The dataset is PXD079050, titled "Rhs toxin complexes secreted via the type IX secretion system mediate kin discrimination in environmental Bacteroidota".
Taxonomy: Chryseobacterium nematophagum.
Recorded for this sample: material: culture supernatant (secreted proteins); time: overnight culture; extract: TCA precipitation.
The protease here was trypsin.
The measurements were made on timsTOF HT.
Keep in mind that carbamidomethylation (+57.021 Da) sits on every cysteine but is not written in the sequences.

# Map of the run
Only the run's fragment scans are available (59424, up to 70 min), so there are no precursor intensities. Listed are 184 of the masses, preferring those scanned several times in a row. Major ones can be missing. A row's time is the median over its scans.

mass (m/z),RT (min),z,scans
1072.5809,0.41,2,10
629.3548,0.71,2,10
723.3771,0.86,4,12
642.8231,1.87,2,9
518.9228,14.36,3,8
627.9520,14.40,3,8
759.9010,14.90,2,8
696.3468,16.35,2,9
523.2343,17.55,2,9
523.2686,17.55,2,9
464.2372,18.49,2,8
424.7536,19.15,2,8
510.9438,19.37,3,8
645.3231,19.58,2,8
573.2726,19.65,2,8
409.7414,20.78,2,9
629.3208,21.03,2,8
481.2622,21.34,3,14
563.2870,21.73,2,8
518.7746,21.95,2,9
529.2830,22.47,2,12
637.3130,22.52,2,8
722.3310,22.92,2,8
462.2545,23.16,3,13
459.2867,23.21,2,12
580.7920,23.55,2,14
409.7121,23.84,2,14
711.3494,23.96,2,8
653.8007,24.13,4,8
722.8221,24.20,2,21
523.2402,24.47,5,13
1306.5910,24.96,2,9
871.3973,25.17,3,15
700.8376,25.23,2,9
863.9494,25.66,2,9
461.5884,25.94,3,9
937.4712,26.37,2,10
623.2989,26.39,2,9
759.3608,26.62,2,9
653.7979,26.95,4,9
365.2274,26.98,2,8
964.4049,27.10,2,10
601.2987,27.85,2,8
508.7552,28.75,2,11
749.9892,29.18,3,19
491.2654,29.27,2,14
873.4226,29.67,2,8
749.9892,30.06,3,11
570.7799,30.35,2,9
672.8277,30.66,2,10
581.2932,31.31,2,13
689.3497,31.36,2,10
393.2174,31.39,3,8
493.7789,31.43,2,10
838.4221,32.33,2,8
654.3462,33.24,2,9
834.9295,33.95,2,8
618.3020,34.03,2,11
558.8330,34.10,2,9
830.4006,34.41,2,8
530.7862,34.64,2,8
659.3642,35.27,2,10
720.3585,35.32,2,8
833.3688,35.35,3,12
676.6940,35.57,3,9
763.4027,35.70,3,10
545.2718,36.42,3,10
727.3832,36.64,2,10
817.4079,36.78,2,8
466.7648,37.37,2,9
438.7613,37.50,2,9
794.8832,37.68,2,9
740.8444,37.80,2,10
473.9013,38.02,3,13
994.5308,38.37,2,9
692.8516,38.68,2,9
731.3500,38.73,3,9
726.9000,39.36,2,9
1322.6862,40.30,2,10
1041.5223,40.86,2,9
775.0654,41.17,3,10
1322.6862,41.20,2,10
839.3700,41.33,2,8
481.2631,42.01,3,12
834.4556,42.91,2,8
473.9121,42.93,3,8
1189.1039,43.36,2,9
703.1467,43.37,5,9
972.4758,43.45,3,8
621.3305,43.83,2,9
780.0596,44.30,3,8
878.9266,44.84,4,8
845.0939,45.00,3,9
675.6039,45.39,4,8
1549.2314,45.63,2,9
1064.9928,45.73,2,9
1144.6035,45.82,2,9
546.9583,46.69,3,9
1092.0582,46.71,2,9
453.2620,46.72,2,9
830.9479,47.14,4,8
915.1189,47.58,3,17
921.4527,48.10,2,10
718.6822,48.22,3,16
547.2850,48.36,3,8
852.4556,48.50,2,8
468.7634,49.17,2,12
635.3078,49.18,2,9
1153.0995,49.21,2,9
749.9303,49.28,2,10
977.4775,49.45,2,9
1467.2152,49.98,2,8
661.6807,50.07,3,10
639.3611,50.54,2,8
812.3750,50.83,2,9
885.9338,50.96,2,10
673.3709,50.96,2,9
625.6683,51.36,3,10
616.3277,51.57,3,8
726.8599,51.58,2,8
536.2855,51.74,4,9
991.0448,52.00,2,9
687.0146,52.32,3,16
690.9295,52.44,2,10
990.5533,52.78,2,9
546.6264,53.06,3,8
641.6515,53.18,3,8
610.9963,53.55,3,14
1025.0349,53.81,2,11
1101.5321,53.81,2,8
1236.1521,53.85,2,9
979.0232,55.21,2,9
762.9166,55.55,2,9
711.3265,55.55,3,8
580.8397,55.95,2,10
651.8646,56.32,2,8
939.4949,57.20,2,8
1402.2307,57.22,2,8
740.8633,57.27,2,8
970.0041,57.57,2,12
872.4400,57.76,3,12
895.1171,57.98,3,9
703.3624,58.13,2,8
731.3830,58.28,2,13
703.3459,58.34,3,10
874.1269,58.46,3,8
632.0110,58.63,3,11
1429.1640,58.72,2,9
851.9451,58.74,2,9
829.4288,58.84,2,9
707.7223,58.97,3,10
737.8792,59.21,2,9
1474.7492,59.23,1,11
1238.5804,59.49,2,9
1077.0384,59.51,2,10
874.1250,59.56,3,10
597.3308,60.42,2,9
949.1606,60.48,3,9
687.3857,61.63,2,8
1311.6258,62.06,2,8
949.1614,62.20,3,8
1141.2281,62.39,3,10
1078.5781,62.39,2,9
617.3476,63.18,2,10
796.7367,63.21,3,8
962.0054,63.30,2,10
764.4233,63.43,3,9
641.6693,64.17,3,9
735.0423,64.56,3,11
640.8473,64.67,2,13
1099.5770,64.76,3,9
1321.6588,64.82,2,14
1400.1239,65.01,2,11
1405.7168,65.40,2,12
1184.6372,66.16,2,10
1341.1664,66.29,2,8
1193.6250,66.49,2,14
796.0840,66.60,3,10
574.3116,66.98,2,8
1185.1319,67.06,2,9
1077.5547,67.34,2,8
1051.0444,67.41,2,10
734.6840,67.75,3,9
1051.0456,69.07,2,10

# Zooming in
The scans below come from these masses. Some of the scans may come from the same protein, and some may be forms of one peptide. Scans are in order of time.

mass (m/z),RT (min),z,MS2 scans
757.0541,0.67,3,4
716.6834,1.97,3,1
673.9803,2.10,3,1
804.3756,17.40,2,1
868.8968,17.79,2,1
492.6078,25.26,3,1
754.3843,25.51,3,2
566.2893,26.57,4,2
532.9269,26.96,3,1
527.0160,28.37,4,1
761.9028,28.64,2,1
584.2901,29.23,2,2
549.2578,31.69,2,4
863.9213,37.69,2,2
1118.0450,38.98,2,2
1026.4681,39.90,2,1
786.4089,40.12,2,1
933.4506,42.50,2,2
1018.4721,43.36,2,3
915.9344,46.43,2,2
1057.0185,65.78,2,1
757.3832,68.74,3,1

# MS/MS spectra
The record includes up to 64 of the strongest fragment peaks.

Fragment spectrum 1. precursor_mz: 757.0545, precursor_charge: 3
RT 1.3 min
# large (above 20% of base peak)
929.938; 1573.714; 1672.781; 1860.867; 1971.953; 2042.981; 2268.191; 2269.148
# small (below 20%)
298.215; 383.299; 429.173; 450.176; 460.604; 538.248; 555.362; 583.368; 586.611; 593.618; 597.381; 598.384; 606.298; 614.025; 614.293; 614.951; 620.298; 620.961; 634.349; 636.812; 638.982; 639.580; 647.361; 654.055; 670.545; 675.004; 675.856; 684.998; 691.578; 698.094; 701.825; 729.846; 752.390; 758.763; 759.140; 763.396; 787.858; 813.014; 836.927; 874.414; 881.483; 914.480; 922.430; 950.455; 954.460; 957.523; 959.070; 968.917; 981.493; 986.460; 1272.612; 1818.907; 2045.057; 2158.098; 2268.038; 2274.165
Marked peaks: 634.349 = y5; 763.396 = y6 +E; 981.493 = y8 +AF; 1272.612 = y10 +YQ; 636.812 = y10^2+; 729.846 = y12^2+ +DA; 1573.714 = y13 +D; 1672.781 = y14 +V; 929.938 = y15^2+ +W; 1971.953 = y16 +L; 986.460 = y16^2+; 2042.981 = y17 +A; 298.215 = b3 +ILA; 597.381 = b5 +LW; 2269.148 = p
Peptide: ILALWVDDAYQAFEETTKR - confident
From: 4-hydroxyphenylpyruvate dioxygenase (hppD, A0A3M7LBI0)

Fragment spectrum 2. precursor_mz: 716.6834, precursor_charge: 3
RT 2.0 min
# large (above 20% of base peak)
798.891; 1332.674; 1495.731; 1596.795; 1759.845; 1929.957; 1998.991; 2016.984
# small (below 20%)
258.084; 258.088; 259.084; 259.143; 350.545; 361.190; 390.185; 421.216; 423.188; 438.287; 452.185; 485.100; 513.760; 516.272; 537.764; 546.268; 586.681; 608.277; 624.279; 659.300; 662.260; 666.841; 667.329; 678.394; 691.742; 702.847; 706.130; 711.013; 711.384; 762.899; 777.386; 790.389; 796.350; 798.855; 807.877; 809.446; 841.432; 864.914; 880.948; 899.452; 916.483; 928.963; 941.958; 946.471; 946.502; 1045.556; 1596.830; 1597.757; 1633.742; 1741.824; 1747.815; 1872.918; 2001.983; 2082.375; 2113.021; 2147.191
Marked peaks: 678.394 = y5; 809.446 = y6 +M; 946.502 = y7 +H; 1045.556 = y8 +V; 1332.674 = y11 +GET; 666.841 = y11^2+; 1495.731 = y12 +Y; 1596.795 = y13 +T; 798.891 = y13^2+; 1759.845 = y14 +Y; 1872.918 = y15 +I; 1929.957 = y16 +G; 2016.984 = y17 +S; 790.389 = y13-17^2+; 1741.824 = y14-18; 1998.991 = y17-18; 258.088 = b3-18; 711.013 = p-17^3+
Peptide: MSGIYTYGETVHMFVERK - confident
From: 4-hydroxyphenylpyruvate dioxygenase (hppD, A0A3M7LBI0)

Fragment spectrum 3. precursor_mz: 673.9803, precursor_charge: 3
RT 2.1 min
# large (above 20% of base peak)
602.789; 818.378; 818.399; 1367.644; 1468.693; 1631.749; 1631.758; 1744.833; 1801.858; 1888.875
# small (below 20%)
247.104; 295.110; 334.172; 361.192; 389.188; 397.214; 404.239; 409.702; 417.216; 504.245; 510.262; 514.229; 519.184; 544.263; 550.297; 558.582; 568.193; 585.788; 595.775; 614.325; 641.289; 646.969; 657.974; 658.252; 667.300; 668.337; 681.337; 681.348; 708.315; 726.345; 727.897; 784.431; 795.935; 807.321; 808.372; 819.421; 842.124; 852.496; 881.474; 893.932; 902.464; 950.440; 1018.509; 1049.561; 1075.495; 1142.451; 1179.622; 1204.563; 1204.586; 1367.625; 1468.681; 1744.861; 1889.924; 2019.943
Compared with scan 2, this peptide measures about 128.11 Da lighter. Moved by the same mass, divided by the ion's charge: that scan's y5 to 550.297 (y4 here), y6 to 681.337 (y5 here), y7 to 818.399 (y6 here), y11 to 1204.586 (y10 here), y11^2+ to 602.789 (y10^2+ here).
Marked peaks: 550.297 = y4; 681.337 = y5 +M; 818.399 = y6 +H; 409.702 = y6^2+; 1018.509 = y8 +TV; 1204.586 = y10 +GE; 602.789 = y10^2+; 1367.644 = y11 +Y; 1468.693 = y12 +T; 1631.749 = y13 +Y; 1744.833 = y14 +I; 1801.858 = y15 +G; 1888.875 = y16 +S; 389.188 = b4; 726.345 = y12-17^2+; 361.192 = a4
Peptide: MSGIYTYGETVHMFVER - confident
From: 4-hydroxyphenylpyruvate dioxygenase (hppD, A0A3M7LBI0)

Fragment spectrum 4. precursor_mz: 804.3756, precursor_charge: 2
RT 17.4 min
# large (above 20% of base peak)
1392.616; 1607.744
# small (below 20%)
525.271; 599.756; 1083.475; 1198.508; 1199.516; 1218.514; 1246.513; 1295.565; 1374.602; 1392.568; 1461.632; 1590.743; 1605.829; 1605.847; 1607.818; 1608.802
Marked peaks: 1083.475 = y9; 1198.508 = y10 +D; 599.756 = y10^2+; 1295.565 = y11 +P; 1392.616 = y12 +P; 525.271 = b5; 1461.632 = b13; 1374.602 = y12-18; 1607.744 = p; 1199.516 = y10 isotope
Peptide: SKPPDSSKDECMVK - probable
From: Serotransferrin (TF, Q29443, Bos taurus), a common contaminant

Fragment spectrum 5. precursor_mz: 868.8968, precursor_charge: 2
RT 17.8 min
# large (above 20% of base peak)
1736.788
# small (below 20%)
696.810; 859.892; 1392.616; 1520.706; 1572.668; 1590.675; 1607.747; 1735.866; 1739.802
Marked peaks: 1392.616 = y12; 696.810 = y12^2+; 1520.706 = y13 +K; 1607.747 = y14 +S; 1590.675 = b14; 1572.668 = b14-18; 859.892 = p-18^2+; 1736.788 = p
Peptide: ESKPPDSSKDECMVK - probable
From: Serotransferrin (TF, Q29443, Bos taurus), a common contaminant

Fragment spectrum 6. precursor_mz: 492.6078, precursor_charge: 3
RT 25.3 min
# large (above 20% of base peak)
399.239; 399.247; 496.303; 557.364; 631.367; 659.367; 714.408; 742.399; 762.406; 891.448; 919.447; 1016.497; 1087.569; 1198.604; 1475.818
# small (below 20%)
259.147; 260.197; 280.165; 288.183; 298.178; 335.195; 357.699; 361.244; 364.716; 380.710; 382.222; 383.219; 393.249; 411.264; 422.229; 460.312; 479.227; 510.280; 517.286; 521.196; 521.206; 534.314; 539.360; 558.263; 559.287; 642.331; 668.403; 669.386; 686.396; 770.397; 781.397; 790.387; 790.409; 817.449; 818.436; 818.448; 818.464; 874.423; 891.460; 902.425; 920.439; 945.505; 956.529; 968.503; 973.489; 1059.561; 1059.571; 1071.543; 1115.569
Marked peaks: 260.197 = y2 +LK; 361.244 = y3 +T; 460.312 = y4 +V; 557.364 = y5 +P; 686.396 = y6 +E; 817.449 = y7 +M; 399.247 = b4; 496.303 = b5 +P; 659.367 = b6 +Y; 790.409 = b7 +M; 919.447 = b8 +E; 1016.497 = b9 +P; 1115.569 = b10 +V; 539.360 = y5-18; 668.403 = y6-18; 669.386 = y6-17; 335.195 = y6-17^2+; 1059.561 = y9-18; 382.222 = b4-17; 642.331 = b6-17; 902.425 = b8-17; 1198.604 = b11-18; 631.367 = a6; 762.406 = a7; 891.448 = a8; 1087.569 = a10; 280.165 = int PVT-18; 298.178 = int PVT; 411.264 = int PVTL; 521.206 = int PYME
Peptide: RGGKPYMEPVTLK - confident
From: 4-hydroxyphenylpyruvate dioxygenase (hppD, A0A3M7LBI0)

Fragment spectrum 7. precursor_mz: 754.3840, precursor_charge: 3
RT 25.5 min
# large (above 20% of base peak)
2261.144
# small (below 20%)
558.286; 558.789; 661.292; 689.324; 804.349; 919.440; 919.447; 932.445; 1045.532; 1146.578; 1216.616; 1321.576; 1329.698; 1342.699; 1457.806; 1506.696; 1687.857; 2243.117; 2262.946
Relative to scan 6, the neutral mass is about 785.33 Da heavier. The peaks in common include that scan's b8. Shifted by that mass: scan 6's y2 to 1045.532 (y9 here), y3 to 1146.578 (y10 here), y5 to 1342.699 (y12 here).
Marked peaks: 689.324 = y6; 804.349 = y7 +D; 932.445 = y8 +K; 1045.532 = y9 +L; 1146.578 = y10 +T; 1342.699 = y12 +PV; 919.447 = b8; 558.286 = b10^2+ +PV; 1216.616 = b11 +T; 1329.698 = b12 +L; 1457.806 = b13 +K; 1687.857 = b15 +DD; 2261.144 = p; 558.789 = b10^2+ isotope
Peptide: RGGKPYMEPVTLKDDNGEVR - probable
From: 4-hydroxyphenylpyruvate dioxygenase (hppD, A0A3M7LBI0)

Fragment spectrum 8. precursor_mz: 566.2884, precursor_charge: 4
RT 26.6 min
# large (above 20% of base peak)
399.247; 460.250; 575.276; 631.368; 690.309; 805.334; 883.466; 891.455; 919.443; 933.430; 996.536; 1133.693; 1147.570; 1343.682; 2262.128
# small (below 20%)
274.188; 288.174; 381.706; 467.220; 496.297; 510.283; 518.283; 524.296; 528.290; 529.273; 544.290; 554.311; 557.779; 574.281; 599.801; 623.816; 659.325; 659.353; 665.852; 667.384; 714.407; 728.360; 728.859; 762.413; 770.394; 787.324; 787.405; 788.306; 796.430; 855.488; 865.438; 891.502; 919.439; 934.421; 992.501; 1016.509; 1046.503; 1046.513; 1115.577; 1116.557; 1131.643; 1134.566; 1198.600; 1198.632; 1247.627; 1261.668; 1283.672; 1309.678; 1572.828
Against scan 7, the neutral mass is about 0.99 Da heavier. Shared peaks include that scan's b8. Shifted by that mass: scan 7's y6 to 690.309, y7 to 805.334, y8 to 933.430, y9 to 1046.513, y10 to 1147.570.
Marked peaks: 274.188 = y2 +VR; 460.250 = y4 +GE; 575.276 = y5 +N[Deamidated]; 690.309 = y6 +D; 805.334 = y7 +D; 933.430 = y8 +K; 467.220 = y8^2+; 1046.513 = y9 +L; 1147.570 = y10 +T; 574.281 = y10^2+; 623.816 = y11^2+ +V; 1343.682 = y12 +P; 399.247 = b4; 496.297 = b5 +P; 659.353 = b6 +Y; 919.443 = b8 +ME; 1016.509 = b9 +P; 1115.577 = b10 +V; 1572.828 = b14; 787.324 = y7-18; 788.306 = y7-17; 728.360 = y13-17^2+; 1198.600 = b11-18; 599.801 = b11-18^2+; 631.368 = a6; 891.455 = a8; 2262.128 = p; 728.859 = y13-17^2+ isotope
Peptide: RGGKPYMEPVTLKDDN[Deamidated]GEVR - confident
From: 4-hydroxyphenylpyruvate dioxygenase (hppD, A0A3M7LBI0)

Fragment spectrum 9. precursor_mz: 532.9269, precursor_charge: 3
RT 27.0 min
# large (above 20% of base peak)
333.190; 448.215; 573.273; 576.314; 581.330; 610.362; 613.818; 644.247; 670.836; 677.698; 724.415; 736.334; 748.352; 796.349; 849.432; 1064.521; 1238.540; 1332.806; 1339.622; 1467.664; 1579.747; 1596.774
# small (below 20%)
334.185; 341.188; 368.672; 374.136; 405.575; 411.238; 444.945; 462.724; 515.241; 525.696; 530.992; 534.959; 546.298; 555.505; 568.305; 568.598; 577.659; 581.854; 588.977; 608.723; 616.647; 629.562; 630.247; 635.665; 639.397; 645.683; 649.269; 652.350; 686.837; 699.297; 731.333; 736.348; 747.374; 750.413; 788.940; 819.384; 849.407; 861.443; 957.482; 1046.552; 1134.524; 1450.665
Marked peaks: 333.190 = y3 +GTR; 448.215 = y4 +D; 576.314 = y5 +K; 736.334 = y6 +C; 368.672 = y6^2+; 849.432 = y7 +L; 1339.622 = y11; 748.352 = b6; 861.443 = b7 +L; 1450.665 = y12-18; 731.333 = b6-17; 1596.774 = p
Peptide: KEN[Deamidated]FEVLCKDGTR - probable
From: Serotransferrin (TF, Q29443, Bos taurus), a common contaminant

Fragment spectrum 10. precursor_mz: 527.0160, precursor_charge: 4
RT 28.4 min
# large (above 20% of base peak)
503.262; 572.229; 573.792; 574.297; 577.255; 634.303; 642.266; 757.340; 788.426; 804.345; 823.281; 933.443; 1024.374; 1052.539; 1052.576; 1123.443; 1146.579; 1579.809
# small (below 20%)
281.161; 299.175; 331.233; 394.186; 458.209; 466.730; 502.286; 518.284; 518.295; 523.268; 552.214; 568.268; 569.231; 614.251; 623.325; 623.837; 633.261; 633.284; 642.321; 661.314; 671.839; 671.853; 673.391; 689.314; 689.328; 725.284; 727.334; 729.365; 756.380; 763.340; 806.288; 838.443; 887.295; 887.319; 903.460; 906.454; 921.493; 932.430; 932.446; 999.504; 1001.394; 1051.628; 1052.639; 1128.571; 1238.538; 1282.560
Against scan 7, the neutral mass is about 156.10 Da lighter. Shared peaks include scan 7's y6, y7, y8 and y10. Shifted by that mass: scan 7's b8 to 763.340 (b7 here).
Marked peaks: 574.297 = y5; 689.328 = y6 +D; 804.345 = y7 +D; 932.446 = y8 +K; 466.730 = y8^2+; 523.268 = y9^2+ +L; 1146.579 = y10 +T; 573.792 = y10^2+; 623.325 = y11^2+ +V; 671.853 = y12^2+ +P; 503.262 = b5; 634.303 = b6 +M; 763.340 = b7 +E; 568.268 = b16^3+; 458.209 = y8-17^2+; 1128.571 = y10-18
Peptide: GGKPYMEPVTLKDDNGEVR - confident
From: 4-hydroxyphenylpyruvate dioxygenase (hppD, A0A3M7LBI0)

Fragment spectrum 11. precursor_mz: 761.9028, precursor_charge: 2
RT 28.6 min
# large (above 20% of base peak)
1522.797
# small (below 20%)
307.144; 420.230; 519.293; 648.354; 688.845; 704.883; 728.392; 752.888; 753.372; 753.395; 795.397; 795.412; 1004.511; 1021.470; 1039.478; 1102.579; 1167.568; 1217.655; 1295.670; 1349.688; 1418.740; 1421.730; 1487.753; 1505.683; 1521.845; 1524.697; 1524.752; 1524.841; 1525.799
Marked peaks: 307.144 = y2 +CK; 420.230 = y3 +L; 519.293 = y4 +V; 795.412 = y6 +FE; 1039.478 = y8 +EN[Deamidated]; 1167.568 = y9 +K; 1295.670 = y10 +K; 704.883 = y11^2+ +L; 728.392 = b6; 1004.511 = b8 +FE; 688.845 = b11^2+ +VLC; 1021.470 = y8-18; 752.888 = p-18^2+; 753.395 = p-17^2+; 1522.797 = p
Peptide: NLKKEN[Deamidated]FEVLCK - confident
From: Serotransferrin (TF, Q29443, Bos taurus), a common contaminant

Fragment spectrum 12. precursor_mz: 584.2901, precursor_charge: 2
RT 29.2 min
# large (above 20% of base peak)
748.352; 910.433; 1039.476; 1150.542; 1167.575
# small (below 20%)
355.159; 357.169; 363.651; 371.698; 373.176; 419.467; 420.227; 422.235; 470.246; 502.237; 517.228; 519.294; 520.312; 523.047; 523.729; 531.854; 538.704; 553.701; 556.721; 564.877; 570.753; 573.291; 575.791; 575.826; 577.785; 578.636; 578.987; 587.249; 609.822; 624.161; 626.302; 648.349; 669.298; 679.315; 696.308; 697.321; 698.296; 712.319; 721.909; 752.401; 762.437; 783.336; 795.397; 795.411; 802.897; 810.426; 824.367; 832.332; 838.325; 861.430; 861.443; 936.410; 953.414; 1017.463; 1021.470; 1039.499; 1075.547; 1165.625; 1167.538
Relative to scan 11, the neutral mass is about 355.23 Da lighter. Recurring here: that scan's y3, y4, y6 and y8. Shifted by that mass: scan 11's b6 to 373.176 (b3 here).
Marked peaks: 420.227 = y3 +LCK; 519.294 = y4 +V; 648.349 = y5 +E; 795.411 = y6 +F; 910.433 = y7 +N[Deamidated]; 1039.476 = y8 +E; 373.176 = b3 +KEN[Deamidated]; 748.352 = b6 +FEV; 861.430 = b7 +L; 1021.470 = b8 +C; 355.159 = b3-18; 502.237 = b4-18; 1167.575 = p
Peptide: KEN[Deamidated]FEVLCK - confident
From: Serotransferrin (TF, Q29443, Bos taurus), a common contaminant

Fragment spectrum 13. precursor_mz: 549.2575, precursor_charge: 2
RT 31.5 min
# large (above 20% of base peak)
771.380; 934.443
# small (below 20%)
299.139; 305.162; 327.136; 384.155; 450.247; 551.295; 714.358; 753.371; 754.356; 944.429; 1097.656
Marked peaks: 450.247 = y4; 551.295 = y5 +T; 714.358 = y6 +Y; 771.380 = y7 +G; 934.443 = y8 +Y; 327.136 = b2 +YY; 384.155 = b3 +G; 305.162 = y2-17; 753.371 = y7-18; 754.356 = y7-17; 299.139 = a2
Peptide: YYGYTGAFR - confident
From: Serotransferrin (TF, Q29443, Bos taurus), a common contaminant

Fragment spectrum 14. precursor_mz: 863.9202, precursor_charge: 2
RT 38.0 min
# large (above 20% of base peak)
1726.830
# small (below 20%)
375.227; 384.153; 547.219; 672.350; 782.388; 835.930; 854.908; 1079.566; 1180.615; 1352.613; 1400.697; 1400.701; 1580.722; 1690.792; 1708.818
Relative to scan 13, this peptide measures about 629.33 Da heavier. The peaks in common include scan 13's b3. Moved by the same mass: that scan's y4 to 1079.566 (y9 here), y5 to 1180.615 (y10 here), y7 to 1400.701 (y12 here).
Marked peaks: 375.227 = y3 +VEK; 1079.566 = y9; 1180.615 = y10 +T; 672.350 = y11^2+ +Y; 1400.701 = y12 +G; 782.388 = y13^2+ +Y; 384.153 = b3 +YYG; 547.219 = b4 +Y; 1352.613 = b11; 1580.722 = b13 +VE; 854.908 = p-18^2+; 1726.830 = p
Peptide: YYGYTGAFRCLVEK - confident
From: Serotransferrin (TF, Q29443, Bos taurus), a common contaminant

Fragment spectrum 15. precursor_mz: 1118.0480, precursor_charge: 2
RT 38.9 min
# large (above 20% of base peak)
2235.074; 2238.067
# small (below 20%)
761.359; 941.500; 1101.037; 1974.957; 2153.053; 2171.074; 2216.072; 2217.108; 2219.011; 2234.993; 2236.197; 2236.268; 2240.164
Marked peaks: 941.500 = y9; 1974.957 = y19; 761.359 = b7; 2235.074 = p
Peptide: IM[Oxidation]KGEADAM[Oxidation]SLDGGYLYIAGK - possible
From: Serotransferrin (TF, Q29443, Bos taurus), a common contaminant, if the peptide is right

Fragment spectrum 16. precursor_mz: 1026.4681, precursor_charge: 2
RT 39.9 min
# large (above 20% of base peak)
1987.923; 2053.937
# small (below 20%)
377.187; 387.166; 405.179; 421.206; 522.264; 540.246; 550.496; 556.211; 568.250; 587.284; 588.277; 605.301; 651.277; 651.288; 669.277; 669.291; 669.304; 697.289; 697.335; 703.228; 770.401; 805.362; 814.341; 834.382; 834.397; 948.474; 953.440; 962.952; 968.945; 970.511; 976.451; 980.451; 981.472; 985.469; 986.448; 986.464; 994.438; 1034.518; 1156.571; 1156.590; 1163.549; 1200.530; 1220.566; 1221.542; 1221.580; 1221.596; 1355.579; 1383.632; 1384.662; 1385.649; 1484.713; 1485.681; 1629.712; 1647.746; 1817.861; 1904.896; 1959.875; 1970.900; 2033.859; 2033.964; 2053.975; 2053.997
Marked peaks: 697.335 = y5; 834.397 = y6 +H; 1034.518 = y8 +TV; 1163.549 = y9 +E; 1220.566 = y10 +G; 1383.632 = y11 +Y; 1484.713 = y12 +T; 1647.746 = y13 +Y; 1817.861 = y15 +GI; 1904.896 = y16 +S; 405.179 = b4; 568.250 = b5 +Y; 669.291 = b6 +T; 1355.579 = b12; 970.511 = y8-64; 1156.571 = y10-64; 1629.712 = y13-18; 387.166 = b4-18; 651.277 = b6-18; 814.341 = b7-18; 1200.530 = b11-18; 377.187 = a4; 540.246 = a5; 421.206 = int SGIY
Peptide: M[Oxidation]SGIYTYGETVHM[Oxidation]FVER - confident
From: 4-hydroxyphenylpyruvate dioxygenase (hppD, A0A3M7LBI0)

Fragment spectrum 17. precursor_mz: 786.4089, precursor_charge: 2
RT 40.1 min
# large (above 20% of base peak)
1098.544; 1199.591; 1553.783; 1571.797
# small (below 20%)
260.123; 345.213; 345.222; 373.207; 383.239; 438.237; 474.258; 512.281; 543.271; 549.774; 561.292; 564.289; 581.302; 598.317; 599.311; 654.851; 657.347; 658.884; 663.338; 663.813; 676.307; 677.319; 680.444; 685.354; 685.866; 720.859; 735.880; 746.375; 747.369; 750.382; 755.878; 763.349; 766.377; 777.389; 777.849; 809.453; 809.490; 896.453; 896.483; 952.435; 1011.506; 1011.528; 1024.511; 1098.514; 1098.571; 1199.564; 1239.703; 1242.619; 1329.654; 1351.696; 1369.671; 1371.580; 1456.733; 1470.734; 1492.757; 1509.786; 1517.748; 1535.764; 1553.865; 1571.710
Marked peaks: 383.239 = y3 +HVK; 512.281 = y4 +E; 599.311 = y5 +S; 809.453 = y7 +PI; 896.483 = y8 +S; 1011.506 = y9 +D; 1098.544 = y10 +S; 549.774 = y10^2+; 1199.591 = y11 +T; 1369.671 = y13 +GL; 685.354 = y13^2+; 1470.734 = y14 +T; 735.880 = y14^2+; 260.123 = b3 +TTG; 373.207 = b4 +L; 474.258 = b5 +T; 561.292 = b6 +S; 676.307 = b7 +D; 763.349 = b8 +S; 663.813 = b13^2+; 581.302 = y5-18; 1351.696 = y13-18; 543.271 = b6-18; 345.213 = a4; 777.389 = p-18^2+; 1571.797 = p
Peptide: TTGLTSDSPISEHVK - confident
From: 4-hydroxyphenylpyruvate dioxygenase (hppD, A0A3M7LBI0)

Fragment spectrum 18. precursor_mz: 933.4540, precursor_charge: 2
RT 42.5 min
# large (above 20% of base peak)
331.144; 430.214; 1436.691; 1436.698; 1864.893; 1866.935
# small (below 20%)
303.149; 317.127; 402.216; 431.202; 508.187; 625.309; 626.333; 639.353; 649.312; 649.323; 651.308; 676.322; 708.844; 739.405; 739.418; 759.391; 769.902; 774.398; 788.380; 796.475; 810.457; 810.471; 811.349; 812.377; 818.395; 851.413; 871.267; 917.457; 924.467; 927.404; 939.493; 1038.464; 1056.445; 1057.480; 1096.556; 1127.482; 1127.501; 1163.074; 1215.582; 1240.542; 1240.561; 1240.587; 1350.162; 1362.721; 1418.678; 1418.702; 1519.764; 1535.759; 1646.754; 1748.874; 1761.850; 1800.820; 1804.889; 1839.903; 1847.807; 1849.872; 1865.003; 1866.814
Marked peaks: 927.404 = y8; 1056.445 = y9 +E; 1127.482 = y10 +A; 1240.561 = y11 +L; 1436.691 = y13 +PV; 1535.759 = y14 +V; 331.144 = b3 +CGL; 430.214 = b4 +V; 626.333 = b6 +PV; 739.418 = b7 +L; 810.457 = b8 +A; 939.493 = b9 +E; 1418.678 = y13-18; 303.149 = a3; 402.216 = a4
Peptide: CGLVPVLAENYKTEGES - probable
From: Serotransferrin (TF, Q29443, Bos taurus), a common contaminant

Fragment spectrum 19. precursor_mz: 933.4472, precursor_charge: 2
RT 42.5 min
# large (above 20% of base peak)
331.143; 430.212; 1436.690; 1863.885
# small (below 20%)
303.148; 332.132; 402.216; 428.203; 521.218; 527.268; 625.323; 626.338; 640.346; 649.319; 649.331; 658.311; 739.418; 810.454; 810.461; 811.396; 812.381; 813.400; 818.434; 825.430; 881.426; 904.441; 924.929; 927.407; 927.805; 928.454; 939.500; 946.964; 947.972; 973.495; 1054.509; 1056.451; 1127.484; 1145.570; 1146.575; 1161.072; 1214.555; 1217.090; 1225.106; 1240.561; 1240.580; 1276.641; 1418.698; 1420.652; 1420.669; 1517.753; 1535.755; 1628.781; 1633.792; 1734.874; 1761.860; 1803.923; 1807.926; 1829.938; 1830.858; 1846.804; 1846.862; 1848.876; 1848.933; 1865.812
Same precursor as scan 18 and at about the same time. Shared peaks include scan 18's b8, b9, y8, y9, y10, y11, y13 and y14.
Marked peaks: 927.407 = y8; 1056.451 = y9 +E; 1127.484 = y10 +A; 1240.561 = y11 +L; 1436.690 = y13 +PV; 1535.755 = y14 +V; 331.143 = b3 +CGL; 430.212 = b4 +V; 527.268 = b5 +P; 626.338 = b6 +V; 739.418 = b7 +L; 810.454 = b8 +A; 939.500 = b9 +E; 1517.753 = y14-18; 303.148 = a3; 402.216 = a4
Peptide: CGLVPVLAENYKTEGES - probable
From: Serotransferrin (TF, Q29443, Bos taurus), a common contaminant

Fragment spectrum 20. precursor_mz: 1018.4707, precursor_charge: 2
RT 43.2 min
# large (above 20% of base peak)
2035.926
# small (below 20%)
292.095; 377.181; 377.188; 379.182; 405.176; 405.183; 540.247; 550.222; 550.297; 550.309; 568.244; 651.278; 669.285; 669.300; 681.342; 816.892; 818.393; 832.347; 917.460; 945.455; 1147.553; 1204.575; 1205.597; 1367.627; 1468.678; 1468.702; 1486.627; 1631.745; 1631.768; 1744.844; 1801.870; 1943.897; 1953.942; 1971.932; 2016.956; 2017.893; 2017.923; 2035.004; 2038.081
Compared with scan 16, the neutral mass is about 15.99 Da lighter. Shared peaks include that scan's b4, b5 and b6. Moved by the same mass: scan 16's y5 to 681.342, y6 to 818.393, y9 to 1147.553, y10 to 1204.575, y11 to 1367.627.
Marked peaks: 550.297 = y4; 681.342 = y5 +M; 818.393 = y6 +H; 917.460 = y7 +V; 1147.553 = y9 +ET; 1204.575 = y10 +G; 1367.627 = y11 +Y; 1468.678 = y12 +T; 1631.745 = y13 +Y; 1744.844 = y14 +I; 1801.870 = y15 +G; 292.095 = b3 +M[Oxidation]SG; 405.183 = b4 +I; 568.244 = b5 +Y; 669.285 = b6 +T; 832.347 = b7 +Y; 1486.627 = b13; 651.278 = b6-18; 669.300 = b12-18^2+; 377.181 = a4; 540.247 = a5; 2035.926 = p
Peptide: M[Oxidation]SGIYTYGETVHMFVER - confident
From: 4-hydroxyphenylpyruvate dioxygenase (hppD, A0A3M7LBI0)

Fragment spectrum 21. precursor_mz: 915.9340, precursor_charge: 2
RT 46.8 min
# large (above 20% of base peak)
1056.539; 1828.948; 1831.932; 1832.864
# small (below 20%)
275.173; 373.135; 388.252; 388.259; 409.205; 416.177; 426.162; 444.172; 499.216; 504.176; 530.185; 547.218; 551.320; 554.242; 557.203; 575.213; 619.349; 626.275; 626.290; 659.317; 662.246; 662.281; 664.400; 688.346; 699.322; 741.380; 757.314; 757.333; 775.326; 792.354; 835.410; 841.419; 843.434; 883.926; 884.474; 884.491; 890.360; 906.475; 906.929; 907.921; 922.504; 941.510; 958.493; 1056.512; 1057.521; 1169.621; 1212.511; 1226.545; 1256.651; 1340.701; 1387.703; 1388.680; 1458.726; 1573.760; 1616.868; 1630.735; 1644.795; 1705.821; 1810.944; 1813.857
Marked peaks: 275.173 = y3 +AGK; 388.252 = y4 +I; 551.320 = y5 +Y; 664.400 = y6 +L; 884.491 = y8 +GY; 941.510 = y9 +G; 1056.539 = y10 +D; 1169.621 = y11 +L; 1256.651 = y12 +S; 1387.703 = y13 +M; 1458.726 = y14 +A; 1573.760 = y15 +D; 1644.795 = y16 +A; 373.135 = b4; 444.172 = b5 +A; 575.213 = b6 +M; 662.246 = b7 +S; 775.326 = b8 +L; 890.360 = b9 +D; 426.162 = b5-18; 557.203 = b6-18; 757.314 = b8-18; 416.177 = a5; 547.218 = a6; 906.929 = p-18^2+
Peptide: GEADAMSLDGGYLYIAGK - confident
From: Serotransferrin (TF, Q29443, Bos taurus), a common contaminant

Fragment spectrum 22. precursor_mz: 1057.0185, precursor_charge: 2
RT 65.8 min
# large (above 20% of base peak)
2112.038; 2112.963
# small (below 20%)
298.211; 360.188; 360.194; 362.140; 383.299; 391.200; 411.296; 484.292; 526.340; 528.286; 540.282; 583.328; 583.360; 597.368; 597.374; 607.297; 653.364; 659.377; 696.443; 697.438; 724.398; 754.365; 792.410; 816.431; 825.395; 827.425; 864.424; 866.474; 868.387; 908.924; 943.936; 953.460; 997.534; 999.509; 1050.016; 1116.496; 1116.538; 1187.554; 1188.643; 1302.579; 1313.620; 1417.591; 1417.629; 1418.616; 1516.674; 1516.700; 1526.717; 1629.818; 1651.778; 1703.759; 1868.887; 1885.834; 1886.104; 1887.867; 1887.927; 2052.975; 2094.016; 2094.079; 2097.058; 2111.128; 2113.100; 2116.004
Against scan 1, this peptide measures about 156.12 Da lighter. Shared peaks include scan 1's b3 and b5. Moved by the same mass: scan 1's y14 to 1516.674 (y13 here).
Marked peaks: 607.297 = y5; 754.365 = y6 +F; 825.395 = y7 +A; 953.460 = y8 +Q; 1116.538 = y9 +Y; 1187.554 = y10 +A; 1302.579 = y11 +D; 1417.629 = y12 +D; 1516.674 = y13 +V; 943.936 = y16^2+ +ALW; 298.211 = b3 +ILA; 411.296 = b4 +L; 597.374 = b5 +W; 696.443 = b6 +V; 997.534 = b9 +DDA; 1868.887 = y16-18; 383.299 = a4; 484.292 = int LALW
Peptide: ILALWVDDAYQAFEETTK - probable
From: 4-hydroxyphenylpyruvate dioxygenase (hppD, A0A3M7LBI0)

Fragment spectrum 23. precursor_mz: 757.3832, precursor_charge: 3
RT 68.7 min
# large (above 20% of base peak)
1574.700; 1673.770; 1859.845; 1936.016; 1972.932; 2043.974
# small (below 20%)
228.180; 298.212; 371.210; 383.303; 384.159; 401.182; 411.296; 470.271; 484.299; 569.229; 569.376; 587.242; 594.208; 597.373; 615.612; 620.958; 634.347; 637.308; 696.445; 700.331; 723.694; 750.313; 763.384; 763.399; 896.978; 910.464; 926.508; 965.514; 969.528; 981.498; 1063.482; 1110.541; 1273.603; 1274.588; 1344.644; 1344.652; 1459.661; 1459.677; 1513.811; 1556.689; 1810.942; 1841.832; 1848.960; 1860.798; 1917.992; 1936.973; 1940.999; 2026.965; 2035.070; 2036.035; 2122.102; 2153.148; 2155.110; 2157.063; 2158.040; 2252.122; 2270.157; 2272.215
Compared with scan 1, this peptide measures about 0.99 Da heavier. The peaks in common include scan 1's b3, b5, y5, y6 and y8. Moved by the same mass, divided by the ion's charge: scan 1's y10 to 1273.603, y10^2+ to 637.308, y13 to 1574.700, y14 to 1673.770, y16 to 1972.932.
Marked peaks: 634.347 = y5; 763.399 = y6 +E; 910.464 = y7 +F; 981.498 = y8 +A; 1110.541 = y9 +Q[Deamidated]; 1273.603 = y10 +Y; 637.308 = y10^2+; 1344.644 = y11 +A; 1459.677 = y12 +D; 1574.700 = y13 +D; 1673.770 = y14 +V; 1859.845 = y15 +W; 1972.932 = y16 +L; 2043.974 = y17 +A; 2157.063 = y18 +L; 298.212 = b3 +ILA; 411.296 = b4 +L; 597.373 = b5 +W; 696.445 = b6 +V; 926.508 = b8 +DD; 1556.689 = y13-18; 1841.832 = y15-18; 2026.965 = y17-17; 383.303 = a4; 371.210 = int ALW; 401.182 = int WVD
Peptide: ILALWVDDAYQ[Deamidated]AFEETTKR - confident
From: 4-hydroxyphenylpyruvate dioxygenase (hppD, A0A3M7LBI0)

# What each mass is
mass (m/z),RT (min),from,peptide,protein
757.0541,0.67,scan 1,ILALWVDDAYQAFEETTKR,hppD
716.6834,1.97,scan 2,MSGIYTYGETVHMFVERK,hppD
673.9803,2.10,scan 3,MSGIYTYGETVHMFVER,hppD
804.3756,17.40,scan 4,SKPPDSSKDECMVK,"TF of Bos taurus, a contaminant"
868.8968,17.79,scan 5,ESKPPDSSKDECMVK,"TF of Bos taurus, a contaminant"
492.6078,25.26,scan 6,RGGKPYMEPVTLK,hppD
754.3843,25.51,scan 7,RGGKPYMEPVTLKDDNGEVR,hppD
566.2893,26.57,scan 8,RGGKPYMEPVTLKDDN[Deamidated]GEVR,hppD
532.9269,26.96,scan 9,KEN[Deamidated]FEVLCKDGTR,"TF of Bos taurus, a contaminant"
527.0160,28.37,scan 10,GGKPYMEPVTLKDDNGEVR,hppD
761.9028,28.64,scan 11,NLKKEN[Deamidated]FEVLCK,"TF of Bos taurus, a contaminant"
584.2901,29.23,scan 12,KEN[Deamidated]FEVLCK,"TF of Bos taurus, a contaminant"
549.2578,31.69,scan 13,YYGYTGAFR,"TF of Bos taurus, a contaminant"
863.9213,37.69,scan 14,YYGYTGAFRCLVEK,"TF of Bos taurus, a contaminant"
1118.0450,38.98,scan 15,IM[Oxidation]KGEADAM[Oxidation]SLDGGYLYIAGK (uncertain),"TF of Bos taurus, a contaminant, if the peptide is right"
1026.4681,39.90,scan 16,M[Oxidation]SGIYTYGETVHM[Oxidation]FVER,hppD
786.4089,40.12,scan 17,TTGLTSDSPISEHVK,hppD
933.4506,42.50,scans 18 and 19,CGLVPVLAENYKTEGES,"TF of Bos taurus, a contaminant"
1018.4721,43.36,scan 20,M[Oxidation]SGIYTYGETVHMFVER,hppD
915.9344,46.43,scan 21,GEADAMSLDGGYLYIAGK,"TF of Bos taurus, a contaminant"
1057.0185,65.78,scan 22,ILALWVDDAYQAFEETTK,hppD
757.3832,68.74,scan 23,ILALWVDDAYQ[Deamidated]AFEETTKR,hppD

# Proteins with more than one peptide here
- Scans 1, 2, 3, 6, 7, 8, 10, 16, 17, 20, 22 and 23: 8 peptides of 4-hydroxyphenylpyruvate dioxygenase (hppD, A0A3M7LBI0). These scans cover residues 75-89 and 97-152 of its 376 residues.
- Scans 4, 5, 9, 11, 12, 13, 14, 18, 19 and 21: 9 peptides of Serotransferrin (TF, Q29443, Bos taurus), a common contaminant. These scans cover residues 351-365, 406-440, 540-553 and 579-594 of its 704 residues. Scan 15 may belong here too.